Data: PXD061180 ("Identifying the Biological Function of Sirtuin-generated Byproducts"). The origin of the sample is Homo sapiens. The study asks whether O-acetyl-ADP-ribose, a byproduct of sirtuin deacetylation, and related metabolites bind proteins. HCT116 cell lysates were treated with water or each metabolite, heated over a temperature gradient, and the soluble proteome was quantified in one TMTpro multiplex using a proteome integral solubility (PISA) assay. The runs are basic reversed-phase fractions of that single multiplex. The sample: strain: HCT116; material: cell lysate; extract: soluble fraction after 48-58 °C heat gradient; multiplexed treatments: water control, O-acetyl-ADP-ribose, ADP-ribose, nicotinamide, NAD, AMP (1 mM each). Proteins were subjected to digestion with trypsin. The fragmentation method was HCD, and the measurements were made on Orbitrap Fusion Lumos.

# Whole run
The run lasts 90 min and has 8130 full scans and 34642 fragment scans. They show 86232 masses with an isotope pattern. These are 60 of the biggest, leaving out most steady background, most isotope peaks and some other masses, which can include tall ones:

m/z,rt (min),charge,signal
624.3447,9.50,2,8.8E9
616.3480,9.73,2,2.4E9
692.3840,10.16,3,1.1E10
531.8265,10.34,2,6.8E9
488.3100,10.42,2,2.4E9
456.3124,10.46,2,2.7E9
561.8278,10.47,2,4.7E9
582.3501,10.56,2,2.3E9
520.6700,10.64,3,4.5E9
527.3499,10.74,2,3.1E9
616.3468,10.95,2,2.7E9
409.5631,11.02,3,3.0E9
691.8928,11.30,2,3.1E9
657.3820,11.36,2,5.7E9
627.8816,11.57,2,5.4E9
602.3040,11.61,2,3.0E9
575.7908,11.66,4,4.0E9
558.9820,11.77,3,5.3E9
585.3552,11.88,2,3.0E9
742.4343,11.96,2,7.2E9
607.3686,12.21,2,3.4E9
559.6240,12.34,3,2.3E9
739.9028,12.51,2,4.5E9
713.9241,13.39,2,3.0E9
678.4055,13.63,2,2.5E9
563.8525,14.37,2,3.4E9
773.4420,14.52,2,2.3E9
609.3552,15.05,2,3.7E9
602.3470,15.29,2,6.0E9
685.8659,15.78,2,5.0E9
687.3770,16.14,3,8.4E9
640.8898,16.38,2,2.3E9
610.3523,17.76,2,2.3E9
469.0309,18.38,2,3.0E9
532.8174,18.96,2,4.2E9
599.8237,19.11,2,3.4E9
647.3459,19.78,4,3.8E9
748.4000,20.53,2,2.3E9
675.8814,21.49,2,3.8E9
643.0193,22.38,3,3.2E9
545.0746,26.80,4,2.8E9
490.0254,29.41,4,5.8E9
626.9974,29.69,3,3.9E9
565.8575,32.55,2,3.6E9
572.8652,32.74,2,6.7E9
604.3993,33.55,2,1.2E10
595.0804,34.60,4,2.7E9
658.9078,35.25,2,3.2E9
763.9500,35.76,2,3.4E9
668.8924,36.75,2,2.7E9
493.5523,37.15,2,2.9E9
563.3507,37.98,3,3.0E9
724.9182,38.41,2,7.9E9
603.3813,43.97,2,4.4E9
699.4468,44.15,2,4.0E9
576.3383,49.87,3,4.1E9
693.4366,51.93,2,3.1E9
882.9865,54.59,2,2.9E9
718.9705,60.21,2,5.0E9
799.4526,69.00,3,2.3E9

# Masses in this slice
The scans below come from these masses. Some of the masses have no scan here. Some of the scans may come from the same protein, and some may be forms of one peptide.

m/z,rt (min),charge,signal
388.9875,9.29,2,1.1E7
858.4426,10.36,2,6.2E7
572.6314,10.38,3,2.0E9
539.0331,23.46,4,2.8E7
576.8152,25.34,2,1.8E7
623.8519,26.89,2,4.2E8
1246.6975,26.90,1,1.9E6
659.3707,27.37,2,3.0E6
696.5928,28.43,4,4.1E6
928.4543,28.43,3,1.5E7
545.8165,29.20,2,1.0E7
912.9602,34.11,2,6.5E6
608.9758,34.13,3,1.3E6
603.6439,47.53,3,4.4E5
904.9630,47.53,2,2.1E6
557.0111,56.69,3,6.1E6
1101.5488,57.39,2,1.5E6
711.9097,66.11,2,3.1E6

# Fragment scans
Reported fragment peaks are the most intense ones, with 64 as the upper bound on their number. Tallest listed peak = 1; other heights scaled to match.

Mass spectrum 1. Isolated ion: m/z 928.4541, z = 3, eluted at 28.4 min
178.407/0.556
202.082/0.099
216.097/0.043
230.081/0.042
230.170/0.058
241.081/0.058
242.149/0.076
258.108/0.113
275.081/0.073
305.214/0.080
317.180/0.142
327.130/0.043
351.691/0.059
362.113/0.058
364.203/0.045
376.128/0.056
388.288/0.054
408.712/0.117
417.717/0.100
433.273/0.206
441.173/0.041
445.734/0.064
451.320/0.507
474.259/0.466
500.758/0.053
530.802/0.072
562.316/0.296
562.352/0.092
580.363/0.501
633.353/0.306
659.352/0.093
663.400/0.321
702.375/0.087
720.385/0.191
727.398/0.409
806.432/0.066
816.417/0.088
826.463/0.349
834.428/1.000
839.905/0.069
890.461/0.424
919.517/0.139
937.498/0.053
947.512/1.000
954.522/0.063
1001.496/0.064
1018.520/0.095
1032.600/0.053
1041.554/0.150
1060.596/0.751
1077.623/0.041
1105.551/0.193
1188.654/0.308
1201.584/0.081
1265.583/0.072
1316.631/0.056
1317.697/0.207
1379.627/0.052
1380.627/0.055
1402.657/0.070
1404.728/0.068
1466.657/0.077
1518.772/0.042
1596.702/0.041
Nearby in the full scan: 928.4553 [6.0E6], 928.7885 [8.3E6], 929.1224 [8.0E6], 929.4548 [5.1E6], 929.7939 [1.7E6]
What it could be:
1. [+304.2071]-QEASNLLQESNC[+57.0215]SQYM[+15.9949]EK[+304.2071], probability 99%
Ion assignments:
ion	m/z
y1 +K[+304.2071]	451.320
y2 +E	580.363
y3 +M[+15.9949]	727.398
y3 2+	364.203
y4 +Y	890.461
y4 2+	445.734
y5 +Q	1018.520
y6 +S	1105.551
y7 +C[+57.0215]	1265.583
y8 +N	1379.627
y9 +S	1466.657
b1 +[+304.2071]-Q	433.273
b2 +E	562.316
b3 +A	633.353
b4 +S	720.385
b5 +N	834.428
b6 +L	947.512
b7 +L	1060.596
b8 +Q	1188.654
b9 +E	1317.697
b10 +S	1404.728
b11 +N	1518.772
y2-H2O	562.352
y3-CH4SO	663.400
y4-CH4SO	826.463
y5-CH4SO	954.522
y5-NH3	1001.496
y5-H2O 2+	500.758
y6-CH4SO	1041.554
y7-CH4SO	1201.584
y9-CH4SO	1402.657
b4-H2O	702.375
b5-H2O	816.417
a5	806.432
a6	919.517
a7	1032.600
int. SN	202.082
int. SQ	216.097
int. LQ	242.149
int. QE	258.108
int. NC[+57.0215]	275.081
int. SNC[+57.0215]	362.113
int. C[+57.0215]SQ	376.128
cleaved tag	305.214
y8 isotope	1380.627

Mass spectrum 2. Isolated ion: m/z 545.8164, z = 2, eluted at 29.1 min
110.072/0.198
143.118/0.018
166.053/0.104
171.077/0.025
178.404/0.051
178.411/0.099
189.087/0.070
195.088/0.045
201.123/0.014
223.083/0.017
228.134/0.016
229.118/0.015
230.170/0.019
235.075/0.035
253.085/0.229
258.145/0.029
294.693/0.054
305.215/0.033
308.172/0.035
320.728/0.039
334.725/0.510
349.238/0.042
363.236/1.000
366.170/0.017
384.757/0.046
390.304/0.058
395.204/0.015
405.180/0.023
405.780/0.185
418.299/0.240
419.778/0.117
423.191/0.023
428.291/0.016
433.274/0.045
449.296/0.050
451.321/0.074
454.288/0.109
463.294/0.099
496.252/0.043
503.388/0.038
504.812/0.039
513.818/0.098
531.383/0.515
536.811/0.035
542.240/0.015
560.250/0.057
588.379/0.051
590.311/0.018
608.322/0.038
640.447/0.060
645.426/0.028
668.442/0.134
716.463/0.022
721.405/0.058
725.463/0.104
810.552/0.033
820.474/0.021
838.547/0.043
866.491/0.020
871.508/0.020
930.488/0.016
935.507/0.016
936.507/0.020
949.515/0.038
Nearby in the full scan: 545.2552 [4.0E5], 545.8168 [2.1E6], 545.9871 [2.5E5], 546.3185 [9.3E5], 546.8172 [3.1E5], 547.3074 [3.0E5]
What it could be:
1. [+304.2071]-LIHGLSM[+15.9949], probability 99%
Ion assignments:
ion	m/z
y1 +M[+15.9949]	166.053
y2 +S	253.085
y3 +L	366.170
y4 +G	423.191
y5 +H	560.250
b1 +[+304.2071]-L	418.299
b2 +I	531.383
b3 +H	668.442
b4 +G	725.463
b4 2+	363.236
b5 +L	838.547
b5 2+	419.778
b6 2+ +S	463.294
y2-CH4SO	189.087
y2-H2O	235.075
y4-H2O	405.180
y5-CH4SO	496.252
y5-H2O	542.240
b6-H2O 2+	454.288
a1	390.304
a2	503.388
a3	640.447
a5	810.552
precursor-CH4SO 2+	513.818
precursor-H2O 2+	536.811
int. HG	195.088
int. LS	201.123
int. GLS	258.145
int. IHG	308.172
int. HGLS	395.204
H immonium	110.072
cleaved tag	305.215

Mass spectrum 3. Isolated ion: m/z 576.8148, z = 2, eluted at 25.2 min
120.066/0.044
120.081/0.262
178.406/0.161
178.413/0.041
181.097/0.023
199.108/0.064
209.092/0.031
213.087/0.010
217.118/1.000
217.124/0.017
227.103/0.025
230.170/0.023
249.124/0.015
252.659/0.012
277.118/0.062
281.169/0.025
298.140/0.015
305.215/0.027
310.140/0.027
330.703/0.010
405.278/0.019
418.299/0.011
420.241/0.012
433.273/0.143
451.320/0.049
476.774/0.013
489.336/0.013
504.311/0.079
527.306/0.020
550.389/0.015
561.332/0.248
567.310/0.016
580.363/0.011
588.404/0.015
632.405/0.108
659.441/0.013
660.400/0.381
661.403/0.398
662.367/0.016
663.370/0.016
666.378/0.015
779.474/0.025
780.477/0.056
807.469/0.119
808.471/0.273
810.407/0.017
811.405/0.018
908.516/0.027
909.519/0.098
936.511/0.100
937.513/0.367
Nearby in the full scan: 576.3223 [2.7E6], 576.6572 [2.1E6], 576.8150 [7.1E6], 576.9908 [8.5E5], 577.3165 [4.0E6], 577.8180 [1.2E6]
What it could be:
1. [+304.2071]-QAGVFEPT, probability 99%
Ion assignments:
ion	m/z
y1 +T	120.066
y2 +P	217.118
b1 +[+304.2071]-Q	433.273
b2 +A	504.311
b3 +G	561.332
b4 +V	660.400
b5 +F	807.469
b6 +E	936.511
y2-H2O	199.108
a1	405.278
a4	632.405
a5	779.474
a6	908.516
int. EP-H2O	209.092
int. EP	227.103
int. FE-CO	249.124
int. FE	277.118
F immonium	120.081
cleaved tag	305.215

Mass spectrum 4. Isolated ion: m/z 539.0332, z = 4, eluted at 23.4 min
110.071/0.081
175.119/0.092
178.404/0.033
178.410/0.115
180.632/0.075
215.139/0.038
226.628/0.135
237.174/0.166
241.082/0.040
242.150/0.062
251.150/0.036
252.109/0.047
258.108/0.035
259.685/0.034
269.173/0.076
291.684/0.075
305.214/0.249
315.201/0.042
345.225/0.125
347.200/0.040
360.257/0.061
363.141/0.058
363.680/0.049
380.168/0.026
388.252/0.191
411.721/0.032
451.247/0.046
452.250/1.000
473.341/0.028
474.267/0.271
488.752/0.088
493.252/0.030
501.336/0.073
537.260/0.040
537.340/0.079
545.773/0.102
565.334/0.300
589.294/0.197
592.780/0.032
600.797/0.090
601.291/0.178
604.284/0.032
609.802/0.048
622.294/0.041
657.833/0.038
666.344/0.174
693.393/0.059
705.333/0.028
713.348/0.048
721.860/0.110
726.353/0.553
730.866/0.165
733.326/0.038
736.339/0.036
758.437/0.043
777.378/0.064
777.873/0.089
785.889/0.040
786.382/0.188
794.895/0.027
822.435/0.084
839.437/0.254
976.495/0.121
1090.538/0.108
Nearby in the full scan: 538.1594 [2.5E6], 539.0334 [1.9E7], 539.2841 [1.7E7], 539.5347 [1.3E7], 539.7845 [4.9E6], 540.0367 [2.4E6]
What it could be:
1. [+304.2071]-M[+15.9949]IQELQNHIHDEGLR, probability 99%
Ion assignments:
ion	m/z
y1 +R	175.119
y3 +GL	345.225
y4 +E	474.267
y5 +D	589.294
y6 +H	726.353
y6 2+	363.680
y7 +I	839.437
y8 +H	976.495
y8 2+	488.752
y9 +N	1090.538
y9 2+	545.773
y10 2+ +Q	609.802
y11 2+ +L	666.344
y12 2+ +E	730.866
y13 2+ +Q	794.895
b1 +[+304.2071]-M[+15.9949]	452.250
b2 +I	565.334
b3 +Q	693.393
b4 +E	822.435
y9-NH3 2+	537.260
y10-H2O 2+	600.797
y10-NH3 2+	601.291
y12-H2O 2+	721.860
y13-H2O 2+	785.889
y13-NH3 2+	786.382
b2-CH4SO	501.336
b4-CH4SO	758.437
a2	537.340
int. IQ	242.150
int. HI	251.150
int. NH	252.109
int. QE	258.108
int. QNH	380.168
int. LQNH	493.252
H immonium	110.071
cleaved tag	305.214

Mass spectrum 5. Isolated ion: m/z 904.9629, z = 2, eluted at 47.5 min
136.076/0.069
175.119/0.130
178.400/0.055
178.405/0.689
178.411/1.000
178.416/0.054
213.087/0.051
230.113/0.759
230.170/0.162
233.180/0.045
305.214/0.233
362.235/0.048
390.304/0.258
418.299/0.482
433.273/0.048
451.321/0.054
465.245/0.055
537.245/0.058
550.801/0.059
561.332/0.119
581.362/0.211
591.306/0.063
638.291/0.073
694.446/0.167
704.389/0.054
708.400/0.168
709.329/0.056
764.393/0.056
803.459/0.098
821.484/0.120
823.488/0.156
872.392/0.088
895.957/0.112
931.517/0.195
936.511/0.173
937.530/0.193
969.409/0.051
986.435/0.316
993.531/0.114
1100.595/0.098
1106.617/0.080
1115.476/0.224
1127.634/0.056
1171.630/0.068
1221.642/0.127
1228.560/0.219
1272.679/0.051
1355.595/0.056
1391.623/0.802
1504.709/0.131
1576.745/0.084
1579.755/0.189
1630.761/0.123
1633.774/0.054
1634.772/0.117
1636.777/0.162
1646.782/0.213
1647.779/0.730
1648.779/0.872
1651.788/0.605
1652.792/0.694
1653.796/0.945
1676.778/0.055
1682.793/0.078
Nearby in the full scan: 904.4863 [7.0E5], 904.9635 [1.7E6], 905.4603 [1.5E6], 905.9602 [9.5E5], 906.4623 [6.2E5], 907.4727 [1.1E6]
What it could be:
1. [+304.2071]-IYLENYATSMGSR, probability 99%
Ion assignments:
ion	m/z
y1 +R	175.119
y5	537.245
y6 +T	638.291
y7 +A	709.329
y8 +Y	872.392
y9 +N	986.435
y10 +E	1115.476
y11 +L	1228.560
y12 +Y	1391.623
b1 +[+304.2071]-I	418.299
b2 +Y	581.362
b3 +L	694.446
b4 +E	823.488
b5 +N	937.530
b6 +Y	1100.595
b7 +A	1171.630
b8 +T	1272.679
y9-NH3	969.409
a1	390.304
precursor-H2O 2+	895.957
Y immonium	136.076
cleaved tag	305.214

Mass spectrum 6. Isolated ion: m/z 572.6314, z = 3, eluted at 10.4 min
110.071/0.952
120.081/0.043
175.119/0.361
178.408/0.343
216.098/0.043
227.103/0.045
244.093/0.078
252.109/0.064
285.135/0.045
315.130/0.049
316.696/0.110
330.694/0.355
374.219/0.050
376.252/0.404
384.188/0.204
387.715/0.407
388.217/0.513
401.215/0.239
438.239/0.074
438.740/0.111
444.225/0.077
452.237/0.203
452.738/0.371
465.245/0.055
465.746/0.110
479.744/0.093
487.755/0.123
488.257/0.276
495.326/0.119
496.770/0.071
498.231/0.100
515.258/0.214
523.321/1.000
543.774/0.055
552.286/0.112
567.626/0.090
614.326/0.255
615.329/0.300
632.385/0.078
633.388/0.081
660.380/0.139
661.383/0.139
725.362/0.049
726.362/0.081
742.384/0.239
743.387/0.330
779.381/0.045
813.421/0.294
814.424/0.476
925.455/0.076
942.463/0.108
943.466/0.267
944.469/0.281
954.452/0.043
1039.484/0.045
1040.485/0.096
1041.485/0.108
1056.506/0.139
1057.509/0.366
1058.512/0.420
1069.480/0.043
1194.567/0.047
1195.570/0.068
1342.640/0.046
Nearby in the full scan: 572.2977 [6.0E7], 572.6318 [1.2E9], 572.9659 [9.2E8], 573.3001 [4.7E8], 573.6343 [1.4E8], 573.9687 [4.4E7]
What it could be:
1. [+304.2071]-AFHNEAQVNPER, probability 99%
Ion assignments:
ion	m/z
y1 +R	175.119
y3 +PE	401.215
y4 +N	515.258
y5 +V	614.326
y6 +Q	742.384
y7 +A	813.421
y8 +E	942.463
y9 +N	1056.506
b1 +[+304.2071]-A	376.252
b2 +F	523.321
b3 +H	660.380
b3 2+	330.694
b4 2+ +N	387.715
b5 2+ +E	452.237
b6 2+ +A	487.755
y3-NH3	384.188
y4-NH3	498.231
y6-NH3	725.362
y9-NH3	1039.484
a2	495.326
a3	632.385
int. NE-CO	216.098
int. PE	227.103
int. NE	244.093
int. HN	252.109
int. FH	285.135
int. NEA	315.130
H immonium	110.071
F immonium	120.081

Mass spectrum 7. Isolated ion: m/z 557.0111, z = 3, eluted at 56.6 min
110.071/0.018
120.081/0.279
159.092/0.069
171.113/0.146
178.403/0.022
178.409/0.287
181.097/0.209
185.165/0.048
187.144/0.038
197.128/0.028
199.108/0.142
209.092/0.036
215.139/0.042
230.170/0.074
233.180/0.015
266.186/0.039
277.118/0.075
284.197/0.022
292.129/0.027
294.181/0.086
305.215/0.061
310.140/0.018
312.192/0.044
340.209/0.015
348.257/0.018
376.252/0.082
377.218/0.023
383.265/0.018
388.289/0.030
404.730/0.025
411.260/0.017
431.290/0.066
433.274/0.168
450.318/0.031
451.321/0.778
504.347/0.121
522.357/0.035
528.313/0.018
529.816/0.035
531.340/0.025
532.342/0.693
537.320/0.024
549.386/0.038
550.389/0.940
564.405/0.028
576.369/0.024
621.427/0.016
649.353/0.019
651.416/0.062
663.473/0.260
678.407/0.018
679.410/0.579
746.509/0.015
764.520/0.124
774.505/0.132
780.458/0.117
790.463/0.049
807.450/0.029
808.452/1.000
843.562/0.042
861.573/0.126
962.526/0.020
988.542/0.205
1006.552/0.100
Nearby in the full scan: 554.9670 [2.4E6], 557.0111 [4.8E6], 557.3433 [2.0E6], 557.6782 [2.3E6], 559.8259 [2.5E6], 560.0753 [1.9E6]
What it could be:
1. [+304.2071]-AGVFEPTIVK[+304.2071], probability 99%
Ion assignments:
ion	m/z
y1 +K[+304.2071]	451.321
y2 +V	550.389
y3 +I	663.473
y4 +T	764.520
y5 +P	861.573
y5 2+	431.290
b1 +[+304.2071]-A	376.252
b2 +G	433.274
b3 +V	532.342
b4 +F	679.410
b5 +E	808.452
b7 +PT	1006.552
y4-H2O	746.509
y5-H2O	843.562
b7-H2O	988.542
a1	348.257
a3	504.347
a4	651.416
a5	780.458
int. PT-CO	171.113
int. PT-H2O	181.097
int. TI-CO	187.144
int. TI-H2O	197.128
int. PT	199.108
int. TI	215.139
int. FE	277.118
int. PTI-H2O	294.181
int. PTI	312.192
int. PTIV	411.260
F immonium	120.081
cleaved tag	305.215

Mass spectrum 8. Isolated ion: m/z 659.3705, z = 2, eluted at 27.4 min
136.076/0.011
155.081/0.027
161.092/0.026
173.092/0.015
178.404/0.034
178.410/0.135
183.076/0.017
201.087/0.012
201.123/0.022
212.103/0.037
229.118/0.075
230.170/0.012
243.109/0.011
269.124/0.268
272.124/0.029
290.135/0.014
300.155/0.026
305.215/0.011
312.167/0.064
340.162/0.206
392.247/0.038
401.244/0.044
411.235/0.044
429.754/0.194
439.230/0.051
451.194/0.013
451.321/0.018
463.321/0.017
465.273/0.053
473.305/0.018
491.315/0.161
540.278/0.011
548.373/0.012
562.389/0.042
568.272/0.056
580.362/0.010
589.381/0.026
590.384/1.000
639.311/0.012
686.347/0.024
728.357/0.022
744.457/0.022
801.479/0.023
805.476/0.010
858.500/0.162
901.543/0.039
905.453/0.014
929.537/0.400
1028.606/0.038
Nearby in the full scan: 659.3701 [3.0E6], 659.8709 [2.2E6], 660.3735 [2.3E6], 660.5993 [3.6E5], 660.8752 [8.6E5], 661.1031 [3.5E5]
What it could be:
1. [+304.2071]-SVVPGGGAVEAA, probability 99%
Ion assignments:
ion	m/z
y2 +AA	161.092
y3 +E	290.135
y9	728.357
b1 +[+304.2071]-S	392.247
b2 +V	491.315
b3 +V	590.384
b5 +PG	744.457
b6 +G	801.479
b7 +G	858.500
b8 +A	929.537
b9 +V	1028.606
y3-H2O	272.124
b2-H2O	473.305
a2	463.321
a3	562.389
a8	901.543
int. PG	155.081
int. EA-CO	173.092
int. EA-H2O	183.076
int. EA	201.087
int. VE-CO	201.123
int. PGG	212.103
int. VE	229.118
int. GGGA	243.109
int. PGGG	269.124
int. AVE	300.155
int. PGGGA	340.162
int. PGGGAV	439.230
cleaved tag	305.215

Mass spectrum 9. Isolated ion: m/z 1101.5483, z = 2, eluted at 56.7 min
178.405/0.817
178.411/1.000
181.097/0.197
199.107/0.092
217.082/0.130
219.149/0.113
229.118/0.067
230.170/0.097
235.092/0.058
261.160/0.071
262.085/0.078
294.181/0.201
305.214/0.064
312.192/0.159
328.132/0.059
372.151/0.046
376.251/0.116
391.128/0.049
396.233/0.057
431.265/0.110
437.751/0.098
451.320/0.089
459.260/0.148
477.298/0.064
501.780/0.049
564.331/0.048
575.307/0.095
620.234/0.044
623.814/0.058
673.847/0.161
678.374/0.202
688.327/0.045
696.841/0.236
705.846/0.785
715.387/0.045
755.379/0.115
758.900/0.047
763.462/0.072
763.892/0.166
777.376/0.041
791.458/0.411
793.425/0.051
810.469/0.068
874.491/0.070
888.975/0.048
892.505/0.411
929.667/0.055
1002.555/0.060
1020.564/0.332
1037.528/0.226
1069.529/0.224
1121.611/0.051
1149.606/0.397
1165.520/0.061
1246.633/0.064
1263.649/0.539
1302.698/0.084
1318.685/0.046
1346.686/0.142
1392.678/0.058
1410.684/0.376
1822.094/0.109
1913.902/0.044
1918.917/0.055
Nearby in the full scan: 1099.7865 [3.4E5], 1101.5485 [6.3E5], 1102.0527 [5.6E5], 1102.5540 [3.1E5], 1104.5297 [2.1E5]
What it could be:
1. [+304.2071]-ATSNLTQENM[+15.9949]PTLFVES, probability 99%
Ion assignments:
ion	m/z
y2 +ES	235.092
b1 +[+304.2071]-A	376.251
b2 +T	477.298
b3 +S	564.331
b4 +N	678.374
b5 +L	791.458
b6 +T	892.505
b7 +Q	1020.564
b8 +E	1149.606
b9 +N	1263.649
b10 +M[+15.9949]	1410.684
y2-H2O	217.082
b6-H2O	874.491
b7-H2O	1002.555
b9-NH3	1246.633
b10-CH4SO	1346.686
b10-H2O	1392.678
a5	763.462
a8	1121.611
int. PTL-H2O	294.181
int. PTL	312.192
int. QEN	372.151
int. ENM[+15.9949]	391.128
int. PTLF	459.260
cleaved tag	305.214

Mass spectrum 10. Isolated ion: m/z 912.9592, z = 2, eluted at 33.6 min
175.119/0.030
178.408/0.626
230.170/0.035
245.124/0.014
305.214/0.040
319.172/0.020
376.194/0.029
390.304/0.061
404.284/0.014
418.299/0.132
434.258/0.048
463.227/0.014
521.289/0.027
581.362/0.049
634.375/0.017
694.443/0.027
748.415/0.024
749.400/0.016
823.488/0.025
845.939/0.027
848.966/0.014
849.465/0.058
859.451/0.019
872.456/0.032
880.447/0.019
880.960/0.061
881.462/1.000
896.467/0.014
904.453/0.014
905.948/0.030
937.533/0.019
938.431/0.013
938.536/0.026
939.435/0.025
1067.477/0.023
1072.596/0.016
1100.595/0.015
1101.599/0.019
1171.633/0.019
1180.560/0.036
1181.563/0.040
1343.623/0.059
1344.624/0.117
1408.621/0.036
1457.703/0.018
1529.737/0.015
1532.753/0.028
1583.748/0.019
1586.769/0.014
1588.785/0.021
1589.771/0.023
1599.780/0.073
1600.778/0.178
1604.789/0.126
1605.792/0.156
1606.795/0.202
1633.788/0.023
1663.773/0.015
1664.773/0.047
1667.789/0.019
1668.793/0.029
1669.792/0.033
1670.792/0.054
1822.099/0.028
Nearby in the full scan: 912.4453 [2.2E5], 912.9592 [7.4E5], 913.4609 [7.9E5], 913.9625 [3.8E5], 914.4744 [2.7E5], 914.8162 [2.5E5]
Relative to scan 5, this peptide measures about 15.99 Da heavier. Recurring here: scan 5's b1, b2, b3, b4, b5, b6, b7 and y1.
What it could be:
1. [+304.2071]-IYLENYATSM[+15.9949]GSR, probability 90%
Ion assignments:
ion	m/z
y1 +R	175.119
y3 +GS	319.172
b1 +[+304.2071]-I	418.299
b2 +Y	581.362
b3 +L	694.443
b4 +E	823.488
b5 +N	937.533
b6 +Y	1100.595
b7 +A	1171.633
y2-NH3	245.124
y9-CH4SO	938.431
y10-CH4SO	1067.477
y11-CH4SO	1180.560
y12-CH4SO	1343.623
b12-NH3	1633.788
a1	390.304
a6	1072.596
precursor-CH4SO 2+	880.960
precursor-NH3 2+	904.453
cleaved tag	305.214
b6 isotope	1101.599
y11-CH4SO isotope	1181.563

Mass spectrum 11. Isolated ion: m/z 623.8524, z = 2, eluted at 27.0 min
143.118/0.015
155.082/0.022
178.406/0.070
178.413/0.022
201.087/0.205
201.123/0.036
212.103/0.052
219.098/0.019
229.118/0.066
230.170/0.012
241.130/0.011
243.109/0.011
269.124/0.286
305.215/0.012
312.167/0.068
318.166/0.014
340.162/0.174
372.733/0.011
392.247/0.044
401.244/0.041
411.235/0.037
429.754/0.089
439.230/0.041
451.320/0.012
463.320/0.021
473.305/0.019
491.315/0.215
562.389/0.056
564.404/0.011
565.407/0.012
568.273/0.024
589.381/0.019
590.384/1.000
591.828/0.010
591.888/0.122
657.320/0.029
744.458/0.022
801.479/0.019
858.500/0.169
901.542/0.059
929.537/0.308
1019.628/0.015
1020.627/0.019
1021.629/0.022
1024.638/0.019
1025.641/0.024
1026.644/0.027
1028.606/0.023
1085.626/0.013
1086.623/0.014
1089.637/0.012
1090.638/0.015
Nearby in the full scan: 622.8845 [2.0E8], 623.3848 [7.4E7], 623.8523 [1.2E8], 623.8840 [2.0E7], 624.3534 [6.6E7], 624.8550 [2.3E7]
Against scan 8, the neutral mass is about 71.04 Da lighter. Recurring here: scan 8's b1, b2, b3, b5, b6, b7, b8 and b9. Shifted by that mass: scan 8's y3 to 219.098 (y2 here), y9 to 657.320 (y8 here).
What it could be:
1. [+304.2071]-SVVPGGGAVEA, probability 99%
Ion assignments:
ion	m/z
y2 +EA	219.098
y3 +V	318.166
y8	657.320
b1 +[+304.2071]-S	392.247
b2 +V	491.315
b3 +V	590.384
b5 +PG	744.458
b6 +G	801.479
b7 +G	858.500
b8 +A	929.537
b9 +V	1028.606
y2-H2O	201.087
b2-H2O	473.305
a2	463.320
a3	562.389
a8	901.542
int. PG	155.082
int. VE-CO	201.123
int. PGG	212.103
int. VE	229.118
int. GGGA	243.109
int. PGGG	269.124
int. PGGGA	340.162
int. PGGGAV	439.230
cleaved tag	305.215

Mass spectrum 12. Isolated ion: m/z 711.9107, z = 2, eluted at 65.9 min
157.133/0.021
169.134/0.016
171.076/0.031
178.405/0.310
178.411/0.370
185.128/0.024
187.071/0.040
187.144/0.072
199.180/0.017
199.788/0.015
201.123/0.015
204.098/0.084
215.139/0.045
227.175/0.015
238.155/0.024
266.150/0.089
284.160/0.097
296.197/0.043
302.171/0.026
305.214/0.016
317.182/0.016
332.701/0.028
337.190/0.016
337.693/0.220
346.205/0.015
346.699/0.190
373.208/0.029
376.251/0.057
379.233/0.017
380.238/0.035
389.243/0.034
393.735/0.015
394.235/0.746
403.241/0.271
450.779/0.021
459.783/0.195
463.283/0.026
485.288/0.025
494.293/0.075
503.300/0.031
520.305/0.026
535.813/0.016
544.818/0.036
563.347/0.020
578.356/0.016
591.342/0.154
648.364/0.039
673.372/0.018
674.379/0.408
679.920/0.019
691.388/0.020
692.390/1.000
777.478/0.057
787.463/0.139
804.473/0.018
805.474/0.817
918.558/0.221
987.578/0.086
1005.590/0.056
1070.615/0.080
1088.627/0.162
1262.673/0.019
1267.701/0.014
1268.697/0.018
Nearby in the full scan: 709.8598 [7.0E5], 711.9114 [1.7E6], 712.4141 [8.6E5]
What it could be:
1. [+304.2071]-ASGATILSTLAN, probability 99%
Ion assignments:
ion	m/z
y2 +AN	204.098
y3 +L	317.182
b1 +[+304.2071]-A	376.251
b2 +S	463.283
b3 +G	520.305
b4 +A	591.342
b5 +T	692.390
b6 +I	805.474
b7 +L	918.558
b8 +S	1005.590
y2-NH3	187.071
b5-H2O	674.379
b6-H2O	787.463
b8-H2O	987.578
b9-H2O	1088.627
a4	563.347
a6	777.478
int. LA-CO	157.133
int. LA	185.128
int. TI-CO	187.144
int. IL-CO	199.180
int. LS	201.123
int. TI	215.139
int. IL	227.175
int. LST-H2O	284.160
int. LST	302.171
int. STLA	373.208
cleaved tag	305.214

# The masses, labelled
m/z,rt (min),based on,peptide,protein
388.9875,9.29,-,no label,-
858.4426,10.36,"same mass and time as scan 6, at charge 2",[+304.2071]-AFHNEAQVNPER,TCP1
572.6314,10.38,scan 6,[+304.2071]-AFHNEAQVNPER,TCP1
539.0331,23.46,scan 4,[+304.2071]-M[+15.9949]IQELQNHIHDEGLR,CUL2
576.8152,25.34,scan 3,[+304.2071]-QAGVFEPT,TCP1
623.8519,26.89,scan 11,[+304.2071]-SVVPGGGAVEA,TCP1
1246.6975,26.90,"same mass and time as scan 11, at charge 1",[+304.2071]-SVVPGGGAVEA,TCP1
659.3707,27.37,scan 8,[+304.2071]-SVVPGGGAVEAA,TCP1
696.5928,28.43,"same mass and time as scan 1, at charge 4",[+304.2071]-QEASNLLQESNC[+57.0215]SQYM[+15.9949]EK[+304.2071],CUL2
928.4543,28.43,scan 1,[+304.2071]-QEASNLLQESNC[+57.0215]SQYM[+15.9949]EK[+304.2071],CUL2
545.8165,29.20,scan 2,[+304.2071]-LIHGLSM[+15.9949],CUL2
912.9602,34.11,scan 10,[+304.2071]-IYLENYATSM[+15.9949]GSR,TCP1
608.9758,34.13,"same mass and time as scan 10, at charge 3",[+304.2071]-IYLENYATSM[+15.9949]GSR,TCP1
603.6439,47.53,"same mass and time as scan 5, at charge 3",[+304.2071]-IYLENYATSMGSR,TCP1
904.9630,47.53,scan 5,[+304.2071]-IYLENYATSMGSR,TCP1
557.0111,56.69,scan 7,[+304.2071]-AGVFEPTIVK[+304.2071],TCP1
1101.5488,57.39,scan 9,[+304.2071]-ATSNLTQENM[+15.9949]PTLFVES,CUL2
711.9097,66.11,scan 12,[+304.2071]-ASGATILSTLAN,TCP1

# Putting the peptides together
- Scans 1, 2, 4 and 9: 4 peptides of Cullin-2 (CUL2, Q13617). These scans cover residues 221-238, 311-342 and 443-449 of its 745 residues.
- Scans 3, 5, 6, 7, 8, 10, 11 and 12: 7 peptides of T-complex protein 1 subunit alpha (TCP1, P17987). These scans cover residues 322-333, 407-418, 421-433, 469-480 and 500-510 of its 556 residues.